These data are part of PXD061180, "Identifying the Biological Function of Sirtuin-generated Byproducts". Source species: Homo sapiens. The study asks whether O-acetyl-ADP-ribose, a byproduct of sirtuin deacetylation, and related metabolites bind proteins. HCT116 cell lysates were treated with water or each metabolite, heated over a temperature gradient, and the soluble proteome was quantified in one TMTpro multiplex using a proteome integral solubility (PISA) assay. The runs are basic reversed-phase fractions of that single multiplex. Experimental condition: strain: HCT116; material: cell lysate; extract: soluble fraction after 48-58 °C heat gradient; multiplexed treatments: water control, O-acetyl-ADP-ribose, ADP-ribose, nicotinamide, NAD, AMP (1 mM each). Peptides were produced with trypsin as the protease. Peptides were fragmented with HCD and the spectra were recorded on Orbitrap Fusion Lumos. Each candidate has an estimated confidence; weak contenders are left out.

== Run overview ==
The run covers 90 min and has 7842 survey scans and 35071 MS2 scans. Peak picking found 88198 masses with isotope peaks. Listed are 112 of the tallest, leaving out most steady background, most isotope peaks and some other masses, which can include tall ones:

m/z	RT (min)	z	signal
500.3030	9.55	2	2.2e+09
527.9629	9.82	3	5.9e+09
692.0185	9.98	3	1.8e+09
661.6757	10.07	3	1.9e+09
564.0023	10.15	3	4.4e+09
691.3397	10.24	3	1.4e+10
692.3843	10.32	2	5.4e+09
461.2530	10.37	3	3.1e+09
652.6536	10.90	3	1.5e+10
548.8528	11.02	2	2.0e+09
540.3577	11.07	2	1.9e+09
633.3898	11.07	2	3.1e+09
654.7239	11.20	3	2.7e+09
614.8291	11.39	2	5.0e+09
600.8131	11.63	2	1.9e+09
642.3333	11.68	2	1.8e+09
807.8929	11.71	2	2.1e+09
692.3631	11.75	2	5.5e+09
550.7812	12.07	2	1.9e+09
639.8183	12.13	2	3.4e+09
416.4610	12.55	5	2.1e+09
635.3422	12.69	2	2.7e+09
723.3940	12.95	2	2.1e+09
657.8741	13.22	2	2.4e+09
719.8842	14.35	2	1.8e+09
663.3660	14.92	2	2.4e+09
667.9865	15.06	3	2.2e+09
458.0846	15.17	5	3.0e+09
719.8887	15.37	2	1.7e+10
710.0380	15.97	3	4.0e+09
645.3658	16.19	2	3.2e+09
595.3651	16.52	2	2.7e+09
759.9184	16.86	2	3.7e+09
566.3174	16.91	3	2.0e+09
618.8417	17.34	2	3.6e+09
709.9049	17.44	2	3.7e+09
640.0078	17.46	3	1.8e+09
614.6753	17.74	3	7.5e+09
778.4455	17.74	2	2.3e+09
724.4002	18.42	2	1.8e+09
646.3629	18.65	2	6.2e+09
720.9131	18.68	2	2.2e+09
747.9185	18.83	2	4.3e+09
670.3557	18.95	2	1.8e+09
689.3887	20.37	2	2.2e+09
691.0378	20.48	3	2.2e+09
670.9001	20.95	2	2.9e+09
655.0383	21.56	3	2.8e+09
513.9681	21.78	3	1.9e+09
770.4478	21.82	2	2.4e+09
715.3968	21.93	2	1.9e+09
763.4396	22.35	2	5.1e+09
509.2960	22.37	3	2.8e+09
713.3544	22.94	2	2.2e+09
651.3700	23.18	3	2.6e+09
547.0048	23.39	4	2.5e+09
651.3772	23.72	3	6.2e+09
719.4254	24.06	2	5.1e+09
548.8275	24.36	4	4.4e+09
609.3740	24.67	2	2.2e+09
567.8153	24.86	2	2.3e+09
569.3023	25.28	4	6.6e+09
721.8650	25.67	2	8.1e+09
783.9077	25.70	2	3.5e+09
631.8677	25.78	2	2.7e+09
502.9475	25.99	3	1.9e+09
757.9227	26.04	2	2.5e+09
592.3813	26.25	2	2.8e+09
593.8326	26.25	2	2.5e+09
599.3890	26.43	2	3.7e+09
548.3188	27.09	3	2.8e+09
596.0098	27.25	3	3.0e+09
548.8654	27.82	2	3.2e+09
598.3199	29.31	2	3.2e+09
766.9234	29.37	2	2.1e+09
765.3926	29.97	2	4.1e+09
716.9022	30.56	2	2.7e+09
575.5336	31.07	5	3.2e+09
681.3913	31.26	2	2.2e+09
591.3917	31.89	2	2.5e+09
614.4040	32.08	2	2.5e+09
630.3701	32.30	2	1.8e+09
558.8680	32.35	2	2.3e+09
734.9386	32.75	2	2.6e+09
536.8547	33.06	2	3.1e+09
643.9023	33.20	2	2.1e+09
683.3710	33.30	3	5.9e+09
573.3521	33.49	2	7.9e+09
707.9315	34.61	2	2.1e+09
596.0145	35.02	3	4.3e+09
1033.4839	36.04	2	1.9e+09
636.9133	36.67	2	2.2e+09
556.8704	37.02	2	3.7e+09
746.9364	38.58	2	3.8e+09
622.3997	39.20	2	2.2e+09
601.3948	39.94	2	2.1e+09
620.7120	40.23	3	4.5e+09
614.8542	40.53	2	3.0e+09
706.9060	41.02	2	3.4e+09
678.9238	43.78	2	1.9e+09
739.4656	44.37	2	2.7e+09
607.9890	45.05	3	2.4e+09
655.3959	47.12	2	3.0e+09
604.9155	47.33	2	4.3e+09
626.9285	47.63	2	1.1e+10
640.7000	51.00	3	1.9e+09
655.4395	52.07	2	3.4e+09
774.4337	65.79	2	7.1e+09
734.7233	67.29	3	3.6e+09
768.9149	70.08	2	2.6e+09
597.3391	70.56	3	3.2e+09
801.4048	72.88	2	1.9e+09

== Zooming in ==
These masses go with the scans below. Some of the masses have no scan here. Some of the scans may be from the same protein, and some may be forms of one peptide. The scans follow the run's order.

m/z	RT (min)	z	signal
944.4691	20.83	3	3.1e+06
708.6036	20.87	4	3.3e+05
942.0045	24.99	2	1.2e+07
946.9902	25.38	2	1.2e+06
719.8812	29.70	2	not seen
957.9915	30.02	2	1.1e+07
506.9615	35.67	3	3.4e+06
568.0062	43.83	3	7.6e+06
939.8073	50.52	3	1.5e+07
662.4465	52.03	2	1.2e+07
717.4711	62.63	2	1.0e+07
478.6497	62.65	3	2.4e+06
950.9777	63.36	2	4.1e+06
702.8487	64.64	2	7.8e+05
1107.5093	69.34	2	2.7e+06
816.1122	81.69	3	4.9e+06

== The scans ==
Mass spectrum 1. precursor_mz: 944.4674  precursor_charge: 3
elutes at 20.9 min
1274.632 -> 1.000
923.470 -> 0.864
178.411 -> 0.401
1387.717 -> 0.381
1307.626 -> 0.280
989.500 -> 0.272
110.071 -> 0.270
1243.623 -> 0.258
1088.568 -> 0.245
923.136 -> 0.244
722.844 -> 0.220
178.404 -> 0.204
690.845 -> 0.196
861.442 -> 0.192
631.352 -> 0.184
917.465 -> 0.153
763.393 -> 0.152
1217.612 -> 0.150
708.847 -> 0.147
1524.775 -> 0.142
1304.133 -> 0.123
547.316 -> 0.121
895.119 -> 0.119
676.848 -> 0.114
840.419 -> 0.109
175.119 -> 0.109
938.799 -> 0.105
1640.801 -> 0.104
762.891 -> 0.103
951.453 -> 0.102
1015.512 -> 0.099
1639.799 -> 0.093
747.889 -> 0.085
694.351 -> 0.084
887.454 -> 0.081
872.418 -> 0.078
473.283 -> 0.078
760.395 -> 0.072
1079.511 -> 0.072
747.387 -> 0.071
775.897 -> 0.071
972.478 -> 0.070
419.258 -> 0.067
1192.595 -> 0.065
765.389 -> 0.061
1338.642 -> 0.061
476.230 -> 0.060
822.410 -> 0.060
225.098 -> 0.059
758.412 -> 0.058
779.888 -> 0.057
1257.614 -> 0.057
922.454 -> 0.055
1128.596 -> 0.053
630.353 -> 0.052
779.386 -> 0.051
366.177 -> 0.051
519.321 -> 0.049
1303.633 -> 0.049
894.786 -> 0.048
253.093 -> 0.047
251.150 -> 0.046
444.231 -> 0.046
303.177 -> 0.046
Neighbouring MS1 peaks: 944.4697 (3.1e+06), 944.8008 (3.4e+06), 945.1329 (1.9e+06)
Leading candidate: [TMTpro]-NQM[Oxidation]QEQLDHLGEVQTESAGIQR (firm, 99%)
Source protein: Pleckstrin homology domain-containing family A member 5 (PLEKHA5, Q9HAU0)
Assigned peaks:
| m/z | ion |
|---|---|
| 175.119 | y(1) |
| 303.177 | y(2) |
| 473.283 | y(4) |
| 631.352 | y(6) |
| 760.395 | y(7) |
| 861.442 | y(8) |
| 989.500 | y(9) |
| 1088.568 | y(10) |
| 1217.612 | y(11) |
| 1274.632 | y(12) |
| 1387.717 | y(13) |
| 1524.775 | y(14) |
| 762.891 | y(14) 2+ |
| 1639.799 | y(15) |
| 419.258 | b(1) |
| 547.316 | b(2) |
| 694.351 | b(3) |
| 822.410 | b(4) |
| 951.453 | b(5) |
| 1079.511 | b(6) |
| 1192.595 | b(7) |
| 1307.626 | b(8) |
| 722.844 | b(9) 2+ |
| 779.386 | b(10) 2+ |
| 872.418 | b(12) 2+ |
| 972.478 | y(9)-NH3 |
| 1257.614 | y(12)-NH3 |
| 630.353 | b(3)-CH4SO |
| 758.412 | b(4)-CH4SO |
| 887.454 | b(5)-CH4SO |
| 1015.512 | b(6)-CH4SO |
| 1128.596 | b(7)-CH4SO |
| 1243.623 | b(8)-CH4SO |
| 519.321 | a(2) |
| 923.136 | precursor-CH4SO 3+ |
| 938.799 | precursor-NH3 3+ |
| 225.098 | DH-CO internal |
| 251.150 | HL internal |
| 253.093 | DH internal |
| 366.177 | LDH internal |
| 110.071 | immonium H |
| 763.393 | y(14) 2+ iso1 |
| 779.888 | b(10) 2+ iso1 |
| 1640.801 | y(15) iso1 |

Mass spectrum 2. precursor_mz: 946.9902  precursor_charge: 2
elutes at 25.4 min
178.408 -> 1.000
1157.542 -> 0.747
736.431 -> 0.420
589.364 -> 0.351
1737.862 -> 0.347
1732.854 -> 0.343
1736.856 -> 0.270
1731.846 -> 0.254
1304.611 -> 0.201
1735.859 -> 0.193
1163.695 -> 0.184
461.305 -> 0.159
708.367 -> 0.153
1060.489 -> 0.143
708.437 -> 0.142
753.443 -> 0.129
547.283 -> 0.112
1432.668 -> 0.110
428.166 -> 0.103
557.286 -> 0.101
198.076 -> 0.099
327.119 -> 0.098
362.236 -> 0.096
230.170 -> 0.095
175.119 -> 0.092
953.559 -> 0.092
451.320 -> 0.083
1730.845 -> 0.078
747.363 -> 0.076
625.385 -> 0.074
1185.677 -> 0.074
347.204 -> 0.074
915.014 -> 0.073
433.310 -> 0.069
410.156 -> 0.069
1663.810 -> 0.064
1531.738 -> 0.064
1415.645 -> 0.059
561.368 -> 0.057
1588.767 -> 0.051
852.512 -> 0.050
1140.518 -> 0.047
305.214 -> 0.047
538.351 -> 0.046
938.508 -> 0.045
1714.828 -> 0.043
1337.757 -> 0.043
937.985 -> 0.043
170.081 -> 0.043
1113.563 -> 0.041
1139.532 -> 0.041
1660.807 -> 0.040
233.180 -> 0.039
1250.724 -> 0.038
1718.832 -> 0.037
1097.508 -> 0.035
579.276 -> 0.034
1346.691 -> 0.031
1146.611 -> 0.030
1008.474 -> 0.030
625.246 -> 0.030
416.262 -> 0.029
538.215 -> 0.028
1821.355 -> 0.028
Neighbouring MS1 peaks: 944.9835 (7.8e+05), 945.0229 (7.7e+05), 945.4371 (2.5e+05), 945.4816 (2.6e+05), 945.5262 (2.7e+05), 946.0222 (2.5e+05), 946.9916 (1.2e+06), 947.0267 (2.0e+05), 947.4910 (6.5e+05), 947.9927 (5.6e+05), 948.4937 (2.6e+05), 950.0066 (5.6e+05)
Leading candidate: [TMTpro]-GVQFPPSEAEAETAR (firm, 99%)
Source protein: TOM1-like protein 1 (TOM1L1, O75674)
Assigned peaks:
| m/z | ion |
|---|---|
| 175.119 | y(1) |
| 347.204 | y(3) |
| 547.283 | y(5) |
| 747.363 | y(7) |
| 1060.489 | y(10) |
| 1157.542 | y(11) |
| 579.276 | y(11) 2+ |
| 1304.611 | y(12) |
| 1432.668 | y(13) |
| 1531.738 | y(14) |
| 362.236 | b(1) |
| 461.305 | b(2) |
| 589.364 | b(3) |
| 736.431 | b(4) |
| 1146.611 | b(8) |
| 1346.691 | b(10) |
| 1139.532 | y(11)-H2O |
| 1140.518 | y(11)-NH3 |
| 1415.645 | y(13)-NH3 |
| 433.310 | a(2) |
| 561.368 | a(3) |
| 708.437 | a(4) |
| 937.985 | precursor-H2O 2+ |
| 305.214 | tag ion |

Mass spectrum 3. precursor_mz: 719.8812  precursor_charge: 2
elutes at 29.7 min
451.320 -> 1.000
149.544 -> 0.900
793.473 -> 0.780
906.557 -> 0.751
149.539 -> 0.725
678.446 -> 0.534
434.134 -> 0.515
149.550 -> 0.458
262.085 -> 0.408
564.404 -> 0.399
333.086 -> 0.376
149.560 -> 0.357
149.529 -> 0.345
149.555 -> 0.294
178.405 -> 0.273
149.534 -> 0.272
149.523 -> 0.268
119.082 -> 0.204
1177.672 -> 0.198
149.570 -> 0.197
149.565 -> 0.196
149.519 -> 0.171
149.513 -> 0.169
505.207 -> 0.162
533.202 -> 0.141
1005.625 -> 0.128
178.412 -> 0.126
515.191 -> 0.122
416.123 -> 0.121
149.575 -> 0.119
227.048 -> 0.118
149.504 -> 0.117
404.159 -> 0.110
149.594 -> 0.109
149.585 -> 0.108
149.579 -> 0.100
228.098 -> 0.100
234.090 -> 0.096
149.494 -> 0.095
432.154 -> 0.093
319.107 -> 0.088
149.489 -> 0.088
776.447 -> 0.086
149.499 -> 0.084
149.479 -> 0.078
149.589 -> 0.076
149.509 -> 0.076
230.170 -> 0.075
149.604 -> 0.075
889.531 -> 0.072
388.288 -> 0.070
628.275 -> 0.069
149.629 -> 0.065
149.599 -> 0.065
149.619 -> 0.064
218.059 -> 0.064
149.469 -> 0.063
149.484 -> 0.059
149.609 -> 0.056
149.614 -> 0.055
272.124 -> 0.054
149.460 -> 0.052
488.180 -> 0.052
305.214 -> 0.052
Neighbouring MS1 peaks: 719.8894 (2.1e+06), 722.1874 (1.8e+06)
Leading candidate: TC[Carbamidomethyl]GDVLDNLK[TMTpro] (firm, 99%)
Source protein: Spermine synthase (SMS, P52788)
Assigned peaks:
| m/z | ion |
|---|---|
| 451.320 | y(1) |
| 564.404 | y(2) |
| 678.446 | y(3) |
| 793.473 | y(4) |
| 906.557 | y(5) |
| 1005.625 | y(6) |
| 1177.672 | y(8) |
| 262.085 | b(2) |
| 319.107 | b(3) |
| 434.134 | b(4) |
| 533.202 | b(5) |
| 776.447 | y(4)-NH3 |
| 889.531 | y(5)-NH3 |
| 416.123 | b(4)-H2O |
| 515.191 | b(5)-H2O |
| 628.275 | b(6)-H2O |
| 234.090 | a(2) |
| 505.207 | a(5) |
| 218.059 | C[Carbamidomethyl]G internal |
| 272.124 | GDV internal |
| 333.086 | C[Carbamidomethyl]GD internal |
| 432.154 | C[Carbamidomethyl]GDV internal |
| 305.214 | tag ion |

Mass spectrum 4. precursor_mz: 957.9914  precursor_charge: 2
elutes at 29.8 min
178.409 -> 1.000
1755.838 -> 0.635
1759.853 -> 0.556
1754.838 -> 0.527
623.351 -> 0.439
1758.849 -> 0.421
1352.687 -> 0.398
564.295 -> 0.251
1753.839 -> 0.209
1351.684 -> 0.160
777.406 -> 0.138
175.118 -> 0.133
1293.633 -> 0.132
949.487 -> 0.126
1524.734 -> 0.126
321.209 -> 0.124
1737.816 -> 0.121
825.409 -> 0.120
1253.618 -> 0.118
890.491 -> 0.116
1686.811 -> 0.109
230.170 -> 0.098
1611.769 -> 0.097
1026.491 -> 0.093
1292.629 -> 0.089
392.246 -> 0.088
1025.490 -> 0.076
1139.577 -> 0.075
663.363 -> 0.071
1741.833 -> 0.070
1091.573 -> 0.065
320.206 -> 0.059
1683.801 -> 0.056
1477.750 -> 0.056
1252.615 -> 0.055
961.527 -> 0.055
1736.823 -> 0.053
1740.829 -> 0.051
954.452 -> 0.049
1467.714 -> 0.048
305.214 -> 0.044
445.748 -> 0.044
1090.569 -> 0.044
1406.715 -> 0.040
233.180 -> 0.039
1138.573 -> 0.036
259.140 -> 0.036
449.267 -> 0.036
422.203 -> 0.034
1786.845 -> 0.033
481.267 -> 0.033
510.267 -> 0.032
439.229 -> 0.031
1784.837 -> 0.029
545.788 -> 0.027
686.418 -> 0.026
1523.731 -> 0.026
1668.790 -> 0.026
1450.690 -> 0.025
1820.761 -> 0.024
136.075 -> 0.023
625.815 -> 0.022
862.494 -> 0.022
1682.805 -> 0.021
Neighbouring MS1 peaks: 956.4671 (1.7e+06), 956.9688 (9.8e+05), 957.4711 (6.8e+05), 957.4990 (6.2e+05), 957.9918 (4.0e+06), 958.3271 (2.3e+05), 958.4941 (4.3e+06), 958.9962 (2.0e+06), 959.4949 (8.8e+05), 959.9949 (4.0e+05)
Leading candidate: [TMTpro]-SGDVNLAESDLAYTR (firm, 99%)
Source protein: Spermine synthase (SMS, P52788)
Assigned peaks:
| m/z | ion |
|---|---|
| 175.118 | y(1) |
| 439.229 | y(3) |
| 510.267 | y(4) |
| 623.351 | y(5) |
| 825.409 | y(7) |
| 954.452 | y(8) |
| 1025.490 | y(9) |
| 1138.573 | y(10) |
| 1252.615 | y(11) |
| 1351.684 | y(12) |
| 1523.731 | y(14) |
| 392.246 | b(1) |
| 449.267 | b(2) |
| 564.295 | b(3) |
| 663.363 | b(4) |
| 777.406 | b(5) |
| 890.491 | b(6) |
| 961.527 | b(7) |
| 1090.569 | b(8) |
| 1292.629 | b(10) |
| 259.140 | y(2)-NH3 |
| 422.203 | y(3)-NH3 |
| 862.494 | a(6) |
| 136.075 | immonium Y |
| 305.214 | tag ion |
| 1026.491 | y(9) iso1 |
| 1293.633 | b(10) iso1 |

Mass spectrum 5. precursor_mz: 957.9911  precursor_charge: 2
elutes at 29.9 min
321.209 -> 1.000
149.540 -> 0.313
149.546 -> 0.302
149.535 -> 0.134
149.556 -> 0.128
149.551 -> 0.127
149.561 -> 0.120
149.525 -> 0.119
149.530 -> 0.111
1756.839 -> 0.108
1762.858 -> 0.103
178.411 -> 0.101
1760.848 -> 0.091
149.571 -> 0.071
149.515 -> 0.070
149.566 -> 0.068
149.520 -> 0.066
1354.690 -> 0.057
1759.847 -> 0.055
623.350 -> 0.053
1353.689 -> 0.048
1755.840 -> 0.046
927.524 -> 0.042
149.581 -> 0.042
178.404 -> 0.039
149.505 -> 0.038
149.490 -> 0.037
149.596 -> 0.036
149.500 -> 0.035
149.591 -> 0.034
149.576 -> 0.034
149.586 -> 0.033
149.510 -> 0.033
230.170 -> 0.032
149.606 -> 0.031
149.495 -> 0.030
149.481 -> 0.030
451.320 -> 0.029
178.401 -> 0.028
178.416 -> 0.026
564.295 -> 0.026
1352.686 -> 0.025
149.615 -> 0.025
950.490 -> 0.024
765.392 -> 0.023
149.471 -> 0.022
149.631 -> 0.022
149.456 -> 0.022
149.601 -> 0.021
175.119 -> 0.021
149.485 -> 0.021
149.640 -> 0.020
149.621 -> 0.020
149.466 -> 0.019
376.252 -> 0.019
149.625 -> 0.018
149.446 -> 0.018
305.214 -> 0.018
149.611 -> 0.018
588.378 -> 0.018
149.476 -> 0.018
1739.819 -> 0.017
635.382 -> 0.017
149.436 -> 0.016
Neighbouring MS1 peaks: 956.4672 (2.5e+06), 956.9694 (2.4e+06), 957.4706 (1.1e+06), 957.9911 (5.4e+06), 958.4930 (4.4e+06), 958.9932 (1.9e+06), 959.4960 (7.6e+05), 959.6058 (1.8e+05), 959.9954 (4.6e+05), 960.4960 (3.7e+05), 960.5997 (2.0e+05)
Leading candidate: [TMTpro]-SGDVNLAESDLAYTR (tentative, 40%); alternatively other (tentative, 60%)
Source protein: Spermine synthase (SMS, P52788), if the peptide is right
Assigned peaks:
| m/z | ion |
|---|---|
| 175.119 | y(1) |
| 623.350 | y(5) |
| 564.295 | b(3) |
| 305.214 | tag ion |

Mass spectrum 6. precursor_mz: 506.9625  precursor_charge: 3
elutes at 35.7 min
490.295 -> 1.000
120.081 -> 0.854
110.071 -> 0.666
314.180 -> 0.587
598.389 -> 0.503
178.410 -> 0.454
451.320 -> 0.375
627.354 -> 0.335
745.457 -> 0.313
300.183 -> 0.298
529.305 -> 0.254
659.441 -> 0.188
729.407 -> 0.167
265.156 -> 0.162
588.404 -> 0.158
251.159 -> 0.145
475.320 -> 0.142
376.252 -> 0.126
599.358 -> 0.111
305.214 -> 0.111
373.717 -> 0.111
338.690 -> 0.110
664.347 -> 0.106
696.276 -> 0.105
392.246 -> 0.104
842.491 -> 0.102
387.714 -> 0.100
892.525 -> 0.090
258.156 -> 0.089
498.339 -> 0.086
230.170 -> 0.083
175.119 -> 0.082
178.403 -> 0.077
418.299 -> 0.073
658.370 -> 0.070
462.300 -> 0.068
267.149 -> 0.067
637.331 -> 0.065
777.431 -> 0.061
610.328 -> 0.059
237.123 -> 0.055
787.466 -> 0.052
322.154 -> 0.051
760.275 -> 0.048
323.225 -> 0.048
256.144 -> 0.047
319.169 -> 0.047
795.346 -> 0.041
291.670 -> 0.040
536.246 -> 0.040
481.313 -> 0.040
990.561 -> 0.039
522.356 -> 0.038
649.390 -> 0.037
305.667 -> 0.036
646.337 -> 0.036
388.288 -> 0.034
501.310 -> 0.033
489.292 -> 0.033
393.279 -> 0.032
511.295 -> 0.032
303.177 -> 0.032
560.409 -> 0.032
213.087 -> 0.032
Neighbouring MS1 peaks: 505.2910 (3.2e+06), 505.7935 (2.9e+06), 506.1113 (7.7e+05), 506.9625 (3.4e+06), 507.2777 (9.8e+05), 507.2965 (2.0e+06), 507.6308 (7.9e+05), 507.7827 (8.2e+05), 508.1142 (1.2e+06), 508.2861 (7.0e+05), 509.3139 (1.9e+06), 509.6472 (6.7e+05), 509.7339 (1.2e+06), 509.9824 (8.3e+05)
Leading candidate: [TMTpro]-ANHFFFK[TMTpro] (firm, 99%)
Source protein: RNA polymerase-associated protein CTR9 homolog (CTR9, Q6PD62)
Assigned peaks:
| m/z | ion |
|---|---|
| 451.320 | y(1) |
| 598.389 | y(2) |
| 745.457 | y(3) |
| 892.525 | y(4) |
| 376.252 | b(1) |
| 490.295 | b(2) |
| 627.354 | b(3) |
| 314.180 | b(3) 2+ |
| 387.714 | b(4) 2+ |
| 610.328 | b(3)-NH3 |
| 305.667 | b(3)-NH3 2+ |
| 462.300 | a(2) |
| 599.358 | a(3) |
| 110.071 | immonium H |
| 120.081 | immonium F |
| 305.214 | tag ion |

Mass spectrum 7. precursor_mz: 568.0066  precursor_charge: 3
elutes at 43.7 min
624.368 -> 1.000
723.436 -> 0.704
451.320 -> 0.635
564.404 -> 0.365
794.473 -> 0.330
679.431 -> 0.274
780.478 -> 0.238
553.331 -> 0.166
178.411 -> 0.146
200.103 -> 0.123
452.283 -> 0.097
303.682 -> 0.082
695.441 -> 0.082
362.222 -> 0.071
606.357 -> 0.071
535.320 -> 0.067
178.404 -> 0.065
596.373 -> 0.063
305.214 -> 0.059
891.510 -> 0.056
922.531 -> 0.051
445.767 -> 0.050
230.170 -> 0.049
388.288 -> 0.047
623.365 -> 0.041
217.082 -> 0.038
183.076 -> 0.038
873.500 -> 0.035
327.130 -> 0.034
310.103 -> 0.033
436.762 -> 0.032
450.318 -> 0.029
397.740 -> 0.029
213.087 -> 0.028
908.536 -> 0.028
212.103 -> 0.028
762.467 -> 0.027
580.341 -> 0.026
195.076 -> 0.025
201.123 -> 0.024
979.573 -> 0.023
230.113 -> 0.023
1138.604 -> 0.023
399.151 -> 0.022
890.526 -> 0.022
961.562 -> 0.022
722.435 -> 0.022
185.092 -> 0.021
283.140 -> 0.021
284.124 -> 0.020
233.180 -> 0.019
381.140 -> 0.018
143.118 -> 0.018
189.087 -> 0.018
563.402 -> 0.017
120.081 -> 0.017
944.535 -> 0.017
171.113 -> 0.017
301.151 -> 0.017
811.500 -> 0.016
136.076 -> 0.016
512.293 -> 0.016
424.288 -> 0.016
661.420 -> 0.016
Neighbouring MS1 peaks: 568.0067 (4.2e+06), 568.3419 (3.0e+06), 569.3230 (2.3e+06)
Leading candidate: [TMTpro]-FTAVAQTDLK[TMTpro] (firm, 99%)
Source protein: Glia-derived nexin (SERPINE2, P07093)
Assigned peaks:
| m/z | ion |
|---|---|
| 451.320 | y(1) |
| 564.404 | y(2) |
| 679.431 | y(3) |
| 780.478 | y(4) |
| 908.536 | y(5) |
| 979.573 | y(6) |
| 452.283 | b(1) |
| 553.331 | b(2) |
| 624.368 | b(3) |
| 723.436 | b(4) |
| 794.473 | b(5) |
| 922.531 | b(6) |
| 1138.604 | b(8) |
| 661.420 | y(3)-H2O |
| 762.467 | y(4)-H2O |
| 890.526 | y(5)-H2O |
| 891.510 | y(5)-NH3 |
| 445.767 | y(5)-H2O 2+ |
| 961.562 | y(6)-H2O |
| 535.320 | b(2)-H2O |
| 606.357 | b(3)-H2O |
| 424.288 | a(1) |
| 596.373 | a(3) |
| 695.441 | a(4) |
| 143.118 | AV-CO internal |
| 171.113 | AV internal |
| 189.087 | TD-CO internal |
| 200.103 | AQ internal |
| 212.103 | QT-H2O internal |
| 217.082 | TD internal |
| 230.113 | QT internal |
| 283.140 | AQT-H2O internal |
| 301.151 | AQT internal |
| 120.081 | immonium F |
| 305.214 | tag ion |

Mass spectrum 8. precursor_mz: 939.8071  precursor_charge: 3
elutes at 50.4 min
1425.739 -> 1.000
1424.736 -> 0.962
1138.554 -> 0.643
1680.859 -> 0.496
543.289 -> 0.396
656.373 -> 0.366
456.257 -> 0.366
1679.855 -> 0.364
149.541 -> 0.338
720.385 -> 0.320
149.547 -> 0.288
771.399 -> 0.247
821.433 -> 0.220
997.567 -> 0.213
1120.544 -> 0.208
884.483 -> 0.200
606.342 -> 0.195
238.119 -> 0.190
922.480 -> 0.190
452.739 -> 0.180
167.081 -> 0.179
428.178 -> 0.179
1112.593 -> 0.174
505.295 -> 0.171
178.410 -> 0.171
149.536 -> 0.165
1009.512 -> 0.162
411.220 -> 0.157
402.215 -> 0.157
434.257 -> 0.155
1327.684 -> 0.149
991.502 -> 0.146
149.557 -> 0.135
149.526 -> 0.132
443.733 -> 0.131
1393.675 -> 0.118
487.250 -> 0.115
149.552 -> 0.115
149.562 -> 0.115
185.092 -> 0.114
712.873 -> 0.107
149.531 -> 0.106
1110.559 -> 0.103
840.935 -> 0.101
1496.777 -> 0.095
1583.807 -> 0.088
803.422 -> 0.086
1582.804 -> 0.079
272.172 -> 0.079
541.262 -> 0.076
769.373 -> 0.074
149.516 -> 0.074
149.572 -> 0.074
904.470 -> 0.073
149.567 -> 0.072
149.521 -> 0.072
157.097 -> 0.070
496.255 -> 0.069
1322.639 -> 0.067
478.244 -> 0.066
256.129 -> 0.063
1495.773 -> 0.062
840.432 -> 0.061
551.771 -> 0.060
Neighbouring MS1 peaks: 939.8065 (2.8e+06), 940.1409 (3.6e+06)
Leading candidate: [TMTpro]-EATNTTSEPSAPSQDLLDLSPSPR (firm, 99%)
Source protein: TOM1-like protein 1 (TOM1L1, O75674)
Assigned peaks:
| m/z | ion |
|---|---|
| 272.172 | y(2) |
| 456.257 | y(4) |
| 543.289 | y(5) |
| 656.373 | y(6) |
| 771.399 | y(7) |
| 884.483 | y(8) |
| 997.567 | y(9) |
| 1112.593 | y(10) |
| 1327.684 | y(12) |
| 1424.736 | y(13) |
| 712.873 | y(13) 2+ |
| 1495.773 | y(14) |
| 1582.804 | y(15) |
| 1679.855 | y(16) |
| 840.432 | y(16) 2+ |
| 434.257 | b(1) |
| 505.295 | b(2) |
| 606.342 | b(3) |
| 720.385 | b(4) |
| 821.433 | b(5) |
| 922.480 | b(6) |
| 1009.512 | b(7) |
| 1138.554 | b(8) |
| 1322.639 | b(10) |
| 1393.675 | b(11) |
| 803.422 | b(5)-H2O |
| 904.470 | b(6)-H2O |
| 991.502 | b(7)-H2O |
| 1120.544 | b(8)-H2O |
| 1110.559 | a(8) |
| 157.097 | PS-CO internal |
| 167.081 | PS-H2O internal |
| 185.092 | PS internal |
| 238.119 | PSA-H2O internal |
| 256.129 | PSA internal |
| 428.178 | PSQD internal |
| 541.262 | PSQDL internal |
| 840.935 | y(16) 2+ iso1 |
| 1425.739 | y(13) iso1 |
| 1496.777 | y(14) iso1 |
| 1583.807 | y(15) iso1 |
| 1680.859 | y(16) iso1 |

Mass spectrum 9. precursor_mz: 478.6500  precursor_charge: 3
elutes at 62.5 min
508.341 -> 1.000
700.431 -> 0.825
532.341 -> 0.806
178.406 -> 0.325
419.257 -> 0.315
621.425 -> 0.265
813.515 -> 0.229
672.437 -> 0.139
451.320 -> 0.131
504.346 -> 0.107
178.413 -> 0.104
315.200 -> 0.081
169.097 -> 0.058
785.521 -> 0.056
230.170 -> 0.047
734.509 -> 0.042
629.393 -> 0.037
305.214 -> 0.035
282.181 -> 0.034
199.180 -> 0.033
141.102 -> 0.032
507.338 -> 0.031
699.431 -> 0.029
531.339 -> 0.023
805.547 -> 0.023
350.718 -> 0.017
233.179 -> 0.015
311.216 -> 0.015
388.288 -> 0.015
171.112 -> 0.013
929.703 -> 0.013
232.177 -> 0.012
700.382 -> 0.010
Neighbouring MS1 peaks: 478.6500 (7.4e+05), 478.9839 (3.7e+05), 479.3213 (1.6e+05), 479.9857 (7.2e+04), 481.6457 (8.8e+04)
Leading candidate: [TMTpro]-NIPALLGK[TMTpro] (firm, 99%)
Source protein: RNA polymerase-associated protein CTR9 homolog (CTR9, Q6PD62)
Assigned peaks:
| m/z | ion |
|---|---|
| 451.320 | y(1) |
| 508.341 | y(2) |
| 621.425 | y(3) |
| 311.216 | y(3) 2+ |
| 734.509 | y(4) |
| 805.547 | y(5) |
| 419.257 | b(1) |
| 532.341 | b(2) |
| 629.393 | b(3) |
| 700.431 | b(4) |
| 813.515 | b(5) |
| 504.346 | a(2) |
| 672.437 | a(4) |
| 785.521 | a(5) |
| 141.102 | PA-CO internal |
| 169.097 | PA internal |
| 171.112 | LG internal |
| 282.181 | IPA internal |
| 305.214 | tag ion |

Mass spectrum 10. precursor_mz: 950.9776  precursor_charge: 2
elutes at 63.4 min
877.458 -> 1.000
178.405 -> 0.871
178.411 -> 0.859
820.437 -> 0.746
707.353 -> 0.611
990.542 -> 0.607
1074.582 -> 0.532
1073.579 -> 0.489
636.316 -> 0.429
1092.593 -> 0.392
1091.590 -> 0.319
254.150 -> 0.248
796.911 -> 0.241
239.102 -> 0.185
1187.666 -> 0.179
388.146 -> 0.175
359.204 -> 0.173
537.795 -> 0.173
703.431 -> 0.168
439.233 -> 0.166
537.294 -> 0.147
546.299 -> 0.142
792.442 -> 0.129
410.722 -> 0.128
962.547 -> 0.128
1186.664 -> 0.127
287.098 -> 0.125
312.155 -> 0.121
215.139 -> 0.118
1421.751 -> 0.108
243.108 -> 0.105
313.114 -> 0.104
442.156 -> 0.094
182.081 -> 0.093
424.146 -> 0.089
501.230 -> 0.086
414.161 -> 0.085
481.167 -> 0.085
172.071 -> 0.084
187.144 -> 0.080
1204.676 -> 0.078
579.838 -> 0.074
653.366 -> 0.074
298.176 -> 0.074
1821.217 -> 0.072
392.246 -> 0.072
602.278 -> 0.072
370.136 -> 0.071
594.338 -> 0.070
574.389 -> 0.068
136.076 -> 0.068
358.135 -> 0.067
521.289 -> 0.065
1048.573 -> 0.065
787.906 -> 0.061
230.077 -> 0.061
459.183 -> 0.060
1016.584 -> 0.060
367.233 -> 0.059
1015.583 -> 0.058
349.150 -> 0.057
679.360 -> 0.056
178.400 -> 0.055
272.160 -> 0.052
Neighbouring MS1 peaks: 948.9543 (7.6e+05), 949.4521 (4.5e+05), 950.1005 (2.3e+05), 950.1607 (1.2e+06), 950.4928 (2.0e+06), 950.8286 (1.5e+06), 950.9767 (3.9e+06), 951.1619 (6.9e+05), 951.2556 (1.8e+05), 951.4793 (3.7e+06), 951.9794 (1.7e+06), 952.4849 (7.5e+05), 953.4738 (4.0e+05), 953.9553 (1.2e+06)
Leading candidate: [TMTpro]-SEDALGLTITDNGAGY (firm, 99%)
Source protein: PDZ domain-containing protein GIPC1 (GIPC1, O14908)
Assigned peaks:
| m/z | ion |
|---|---|
| 182.081 | y(1) |
| 239.102 | y(2) |
| 392.246 | b(1) |
| 521.289 | b(2) |
| 636.316 | b(3) |
| 707.353 | b(4) |
| 820.437 | b(5) |
| 877.458 | b(6) |
| 990.542 | b(7) |
| 1091.590 | b(8) |
| 1204.676 | b(9) |
| 349.150 | y(4)-H2O |
| 1073.579 | b(8)-H2O |
| 1186.664 | b(9)-H2O |
| 679.360 | a(4) |
| 792.442 | a(5) |
| 962.547 | a(7) |
| 243.108 | NGA internal |
| 254.150 | GLT-H2O internal |
| 272.160 | GLT internal |
| 287.098 | DNG internal |
| 358.135 | DNGA internal |
| 388.146 | TDNG internal |
| 136.076 | immonium Y |
| 1074.582 | b(8)-H2O iso1 |
| 1092.593 | b(8) iso1 |
| 1187.666 | b(9)-H2O iso1 |

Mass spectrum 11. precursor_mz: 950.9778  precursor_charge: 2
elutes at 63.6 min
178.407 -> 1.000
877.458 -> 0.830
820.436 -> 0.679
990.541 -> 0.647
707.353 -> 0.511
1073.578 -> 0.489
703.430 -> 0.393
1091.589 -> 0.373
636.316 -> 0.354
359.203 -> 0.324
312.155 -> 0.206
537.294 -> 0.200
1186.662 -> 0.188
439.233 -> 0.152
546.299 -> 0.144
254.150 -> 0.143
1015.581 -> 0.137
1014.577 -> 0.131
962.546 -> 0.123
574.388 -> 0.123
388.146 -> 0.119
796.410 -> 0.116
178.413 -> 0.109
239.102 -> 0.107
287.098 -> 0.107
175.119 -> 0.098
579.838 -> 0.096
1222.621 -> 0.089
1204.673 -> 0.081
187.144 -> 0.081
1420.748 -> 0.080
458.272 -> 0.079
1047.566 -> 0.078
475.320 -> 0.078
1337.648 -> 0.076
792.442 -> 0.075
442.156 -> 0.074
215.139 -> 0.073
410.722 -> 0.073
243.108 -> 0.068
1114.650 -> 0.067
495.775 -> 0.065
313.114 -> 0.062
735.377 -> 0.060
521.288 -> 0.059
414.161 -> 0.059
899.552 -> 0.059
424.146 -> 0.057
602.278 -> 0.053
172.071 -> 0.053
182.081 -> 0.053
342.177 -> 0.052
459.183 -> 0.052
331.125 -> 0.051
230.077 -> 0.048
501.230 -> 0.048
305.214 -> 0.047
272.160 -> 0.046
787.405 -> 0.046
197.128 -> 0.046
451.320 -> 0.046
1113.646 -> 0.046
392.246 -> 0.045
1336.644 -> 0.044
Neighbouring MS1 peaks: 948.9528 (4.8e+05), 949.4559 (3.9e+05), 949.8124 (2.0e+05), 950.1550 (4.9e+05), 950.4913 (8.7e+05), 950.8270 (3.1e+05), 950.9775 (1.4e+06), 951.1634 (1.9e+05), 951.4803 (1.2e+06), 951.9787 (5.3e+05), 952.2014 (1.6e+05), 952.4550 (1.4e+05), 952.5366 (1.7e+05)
Same precursor as scan 10 and at about the same time. Recurring here: that scan's b(4), b(5), b(6), b(7), b(8), b(9), y(1) and y(2).
Leading candidate: [TMTpro]-SEDALGLTITDNGAGY (firm, 99%)
Source protein: PDZ domain-containing protein GIPC1 (GIPC1, O14908)
Assigned peaks:
| m/z | ion |
|---|---|
| 182.081 | y(1) |
| 239.102 | y(2) |
| 392.246 | b(1) |
| 521.288 | b(2) |
| 636.316 | b(3) |
| 707.353 | b(4) |
| 820.436 | b(5) |
| 877.458 | b(6) |
| 990.541 | b(7) |
| 1091.589 | b(8) |
| 1204.673 | b(9) |
| 1420.748 | b(11) |
| 1073.578 | b(8)-H2O |
| 1186.662 | b(9)-H2O |
| 792.442 | a(5) |
| 962.546 | a(7) |
| 172.071 | NG internal |
| 187.144 | LT-CO internal |
| 197.128 | LT-H2O internal |
| 215.139 | LT internal |
| 230.077 | DN internal |
| 243.108 | NGA internal |
| 254.150 | GLT-H2O internal |
| 272.160 | GLT internal |
| 287.098 | DNG internal |
| 313.114 | TDN-H2O internal |
| 331.125 | TDN internal |
| 388.146 | TDNG internal |
| 305.214 | tag ion |

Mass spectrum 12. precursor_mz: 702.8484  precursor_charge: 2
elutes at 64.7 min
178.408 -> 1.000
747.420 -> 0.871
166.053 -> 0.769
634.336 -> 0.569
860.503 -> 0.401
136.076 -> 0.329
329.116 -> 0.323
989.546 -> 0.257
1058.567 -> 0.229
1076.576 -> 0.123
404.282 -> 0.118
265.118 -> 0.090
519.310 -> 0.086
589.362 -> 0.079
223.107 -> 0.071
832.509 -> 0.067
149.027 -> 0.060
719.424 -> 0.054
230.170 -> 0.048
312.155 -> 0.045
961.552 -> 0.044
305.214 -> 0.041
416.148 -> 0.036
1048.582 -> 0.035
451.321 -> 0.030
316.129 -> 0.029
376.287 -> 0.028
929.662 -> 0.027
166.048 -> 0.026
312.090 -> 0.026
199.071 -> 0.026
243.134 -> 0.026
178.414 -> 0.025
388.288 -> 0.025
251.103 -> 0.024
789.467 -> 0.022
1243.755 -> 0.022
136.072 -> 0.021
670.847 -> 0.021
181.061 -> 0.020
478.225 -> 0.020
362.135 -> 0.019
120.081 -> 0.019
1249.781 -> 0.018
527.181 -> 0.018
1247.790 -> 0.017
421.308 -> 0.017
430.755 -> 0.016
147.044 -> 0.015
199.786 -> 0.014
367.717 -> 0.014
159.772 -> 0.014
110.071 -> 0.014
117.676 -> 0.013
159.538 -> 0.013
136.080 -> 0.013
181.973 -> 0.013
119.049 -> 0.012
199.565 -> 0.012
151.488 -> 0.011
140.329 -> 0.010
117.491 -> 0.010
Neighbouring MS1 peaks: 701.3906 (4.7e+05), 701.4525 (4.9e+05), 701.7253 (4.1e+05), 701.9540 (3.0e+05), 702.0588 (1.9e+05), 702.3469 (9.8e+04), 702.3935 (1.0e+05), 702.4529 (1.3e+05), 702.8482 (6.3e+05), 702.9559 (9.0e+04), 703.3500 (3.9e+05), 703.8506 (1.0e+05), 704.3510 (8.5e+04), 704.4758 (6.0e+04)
Leading candidate: [TMTpro]-VDDLLESYM[Oxidation] (firm, 99%)
Source protein: PDZ domain-containing protein GIPC1 (GIPC1, O14908) (or a close relative)
Assigned peaks:
| m/z | ion |
|---|---|
| 166.053 | y(1) |
| 329.116 | y(2) |
| 416.148 | y(3) |
| 404.282 | b(1) |
| 519.310 | b(2) |
| 634.336 | b(3) |
| 747.420 | b(4) |
| 860.503 | b(5) |
| 989.546 | b(6) |
| 1076.576 | b(7) |
| 265.118 | y(2)-CH4SO |
| 527.181 | y(4)-H2O |
| 1058.567 | b(7)-H2O |
| 376.287 | a(1) |
| 719.424 | a(4) |
| 832.509 | a(5) |
| 961.552 | a(6) |
| 1048.582 | a(7) |
| 670.847 | precursor-CH4SO 2+ |
| 223.107 | SY-CO internal |
| 243.134 | LE internal |
| 251.103 | SY internal |
| 136.076 | immonium Y |
| 305.214 | tag ion |

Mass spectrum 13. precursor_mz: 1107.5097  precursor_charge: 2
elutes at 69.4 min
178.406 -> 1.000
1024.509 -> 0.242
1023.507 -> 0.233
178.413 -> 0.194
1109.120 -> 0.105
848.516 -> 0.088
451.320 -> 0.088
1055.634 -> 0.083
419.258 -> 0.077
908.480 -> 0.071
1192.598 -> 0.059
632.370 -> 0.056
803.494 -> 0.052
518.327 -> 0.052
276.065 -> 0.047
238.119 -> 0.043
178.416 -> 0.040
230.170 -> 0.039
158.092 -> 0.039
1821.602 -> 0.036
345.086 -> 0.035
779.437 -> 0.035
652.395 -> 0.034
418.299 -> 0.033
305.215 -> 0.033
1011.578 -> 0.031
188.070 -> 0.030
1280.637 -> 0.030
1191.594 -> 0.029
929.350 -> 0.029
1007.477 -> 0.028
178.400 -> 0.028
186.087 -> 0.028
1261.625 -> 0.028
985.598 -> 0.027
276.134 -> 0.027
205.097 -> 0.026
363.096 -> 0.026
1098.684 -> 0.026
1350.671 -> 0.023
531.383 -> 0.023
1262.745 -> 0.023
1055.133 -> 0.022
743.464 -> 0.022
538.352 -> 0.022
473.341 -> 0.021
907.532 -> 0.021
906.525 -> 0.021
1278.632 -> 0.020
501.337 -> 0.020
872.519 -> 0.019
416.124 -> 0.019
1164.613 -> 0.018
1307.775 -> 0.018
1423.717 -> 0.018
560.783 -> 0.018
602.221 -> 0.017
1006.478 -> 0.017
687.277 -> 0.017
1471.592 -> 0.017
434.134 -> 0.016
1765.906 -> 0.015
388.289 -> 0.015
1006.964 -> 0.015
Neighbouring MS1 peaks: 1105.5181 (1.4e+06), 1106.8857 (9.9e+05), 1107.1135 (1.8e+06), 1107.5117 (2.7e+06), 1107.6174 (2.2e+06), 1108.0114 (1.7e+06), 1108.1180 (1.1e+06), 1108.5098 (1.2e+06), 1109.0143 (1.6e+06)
Leading candidate: [TMTpro]-NVNFEDPASAC[Carbamidomethyl]DSINAW (firm, 99%)
Source protein: Glia-derived nexin (SERPINE2, P07093)
Assigned peaks:
| m/z | ion |
|---|---|
| 205.097 | y(1) |
| 276.134 | y(2) |
| 419.258 | b(1) |
| 518.327 | b(2) |
| 632.370 | b(3) |
| 779.437 | b(4) |
| 908.480 | b(5) |
| 1023.507 | b(6) |
| 1191.594 | b(8) |
| 1278.632 | b(9) |
| 1006.478 | b(6)-NH3 |
| 305.215 | tag ion |
| 1024.509 | b(6) iso1 |

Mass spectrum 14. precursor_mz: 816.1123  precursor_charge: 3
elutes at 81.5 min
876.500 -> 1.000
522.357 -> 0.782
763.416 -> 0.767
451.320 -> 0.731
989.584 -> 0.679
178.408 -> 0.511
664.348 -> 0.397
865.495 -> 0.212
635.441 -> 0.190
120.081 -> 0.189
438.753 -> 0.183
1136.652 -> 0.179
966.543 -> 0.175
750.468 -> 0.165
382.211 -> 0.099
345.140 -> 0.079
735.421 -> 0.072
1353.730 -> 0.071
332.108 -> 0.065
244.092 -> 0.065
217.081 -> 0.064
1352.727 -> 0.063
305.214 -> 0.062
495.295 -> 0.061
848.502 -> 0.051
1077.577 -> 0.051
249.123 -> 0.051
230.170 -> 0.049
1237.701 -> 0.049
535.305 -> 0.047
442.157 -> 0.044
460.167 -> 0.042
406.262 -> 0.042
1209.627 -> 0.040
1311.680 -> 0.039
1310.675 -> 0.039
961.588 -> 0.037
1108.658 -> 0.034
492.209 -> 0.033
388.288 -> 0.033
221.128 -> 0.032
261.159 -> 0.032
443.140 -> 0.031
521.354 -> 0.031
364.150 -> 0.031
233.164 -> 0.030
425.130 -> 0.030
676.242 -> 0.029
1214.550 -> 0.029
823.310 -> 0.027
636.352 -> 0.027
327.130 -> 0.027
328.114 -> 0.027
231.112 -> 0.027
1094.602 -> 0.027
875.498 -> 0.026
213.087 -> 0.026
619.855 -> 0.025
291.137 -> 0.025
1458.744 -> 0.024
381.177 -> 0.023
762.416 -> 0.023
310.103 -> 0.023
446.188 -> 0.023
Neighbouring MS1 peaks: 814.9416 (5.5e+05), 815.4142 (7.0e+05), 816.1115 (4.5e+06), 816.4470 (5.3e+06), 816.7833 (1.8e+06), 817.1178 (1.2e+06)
Leading candidate: [TMTpro]-TEEVLLFTDQTDDLAK[TMTpro] (firm, 99%)
Source protein: Ribosomal protein S6 kinase delta-1 (RPS6KC1, Q96S38)
Assigned peaks:
| m/z | ion |
|---|---|
| 451.320 | y(1) |
| 522.357 | y(2) |
| 635.441 | y(3) |
| 750.468 | y(4) |
| 865.495 | y(5) |
| 966.543 | y(6) |
| 1094.602 | y(7) |
| 1209.627 | y(8) |
| 1310.675 | y(9) |
| 406.262 | b(1) |
| 535.305 | b(2) |
| 664.348 | b(3) |
| 763.416 | b(4) |
| 876.500 | b(5) |
| 989.584 | b(6) |
| 1136.652 | b(7) |
| 1237.701 | b(8) |
| 1352.727 | b(9) |
| 1077.577 | y(7)-NH3 |
| 636.352 | a(3) |
| 735.421 | a(4) |
| 848.502 | a(5) |
| 961.588 | a(6) |
| 1108.658 | a(7) |
| 217.081 | TD internal |
| 221.128 | FT-CO internal |
| 231.112 | FT-H2O internal |
| 233.164 | LF-CO internal |
| 244.092 | DQ internal |
| 249.123 | FT internal |
| 261.159 | LF internal |
| 327.130 | TDQ-H2O internal |
| 332.108 | TDD internal |
| 345.140 | TDQ internal |
| 364.150 | FTD internal |
| 446.188 | TDQT internal |
| 460.167 | DQTD internal |
| 492.209 | FTDQ internal |
| 120.081 | immonium F |
| 305.214 | tag ion |
| 1311.680 | y(9) iso1 |
| 1353.730 | b(9) iso1 |

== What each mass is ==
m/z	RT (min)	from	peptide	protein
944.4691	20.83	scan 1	[TMTpro]-NQM[Oxidation]QEQLDHLGEVQTESAGIQR	PLEKHA5
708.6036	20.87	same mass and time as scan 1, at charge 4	[TMTpro]-NQM[Oxidation]QEQLDHLGEVQTESAGIQR	PLEKHA5
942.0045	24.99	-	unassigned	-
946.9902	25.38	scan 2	[TMTpro]-GVQFPPSEAEAETAR	TOM1L1
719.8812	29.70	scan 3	TC[Carbamidomethyl]GDVLDNLK[TMTpro]	SMS
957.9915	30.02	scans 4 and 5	[TMTpro]-SGDVNLAESDLAYTR	SMS
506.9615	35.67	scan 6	[TMTpro]-ANHFFFK[TMTpro]	CTR9
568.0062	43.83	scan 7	[TMTpro]-FTAVAQTDLK[TMTpro]	SERPINE2
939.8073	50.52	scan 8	[TMTpro]-EATNTTSEPSAPSQDLLDLSPSPR	TOM1L1
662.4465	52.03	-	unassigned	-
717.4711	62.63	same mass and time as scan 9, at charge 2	[TMTpro]-NIPALLGK[TMTpro]	CTR9
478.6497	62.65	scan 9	[TMTpro]-NIPALLGK[TMTpro]	CTR9
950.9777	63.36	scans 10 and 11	[TMTpro]-SEDALGLTITDNGAGY	GIPC1
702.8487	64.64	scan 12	[TMTpro]-VDDLLESYM[Oxidation]	GIPC1 (or a close relative)
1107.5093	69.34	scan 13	[TMTpro]-NVNFEDPASAC[Carbamidomethyl]DSINAW	SERPINE2
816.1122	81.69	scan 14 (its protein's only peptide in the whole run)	[TMTpro]-TEEVLLFTDQTDDLAK[TMTpro]	RPS6KC1 (rests on one peptide)

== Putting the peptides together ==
- Scans 2 and 8: 2 peptides of TOM1-like protein 1 (TOM1L1, O75674). These scans cover residues 150-164 and 302-325 of its 476 residues.
- Scans 3 and 4: 2 peptides of Spermine synthase (SMS, P52788). These scans cover residues 165-179 and 236-245 of its 366 residues. Scan 5 may belong here too.
- Scans 6 and 9: 2 peptides of RNA polymerase-associated protein CTR9 homolog (CTR9, Q6PD62). These scans cover residues 162-169 and 276-282 of its 1173 residues.
- Scans 7 and 13: 2 peptides of Glia-derived nexin (SERPINE2, P07093). These scans cover residues 140-156 and 296-305 of its 398 residues.
- Scans 10, 11 and 12: 2 peptides of PDZ domain-containing protein GIPC1 (GIPC1, O14908). These scans cover residues 139-154 and 268-276 of its 333 residues. 1 of the peptides could also come from a close relative.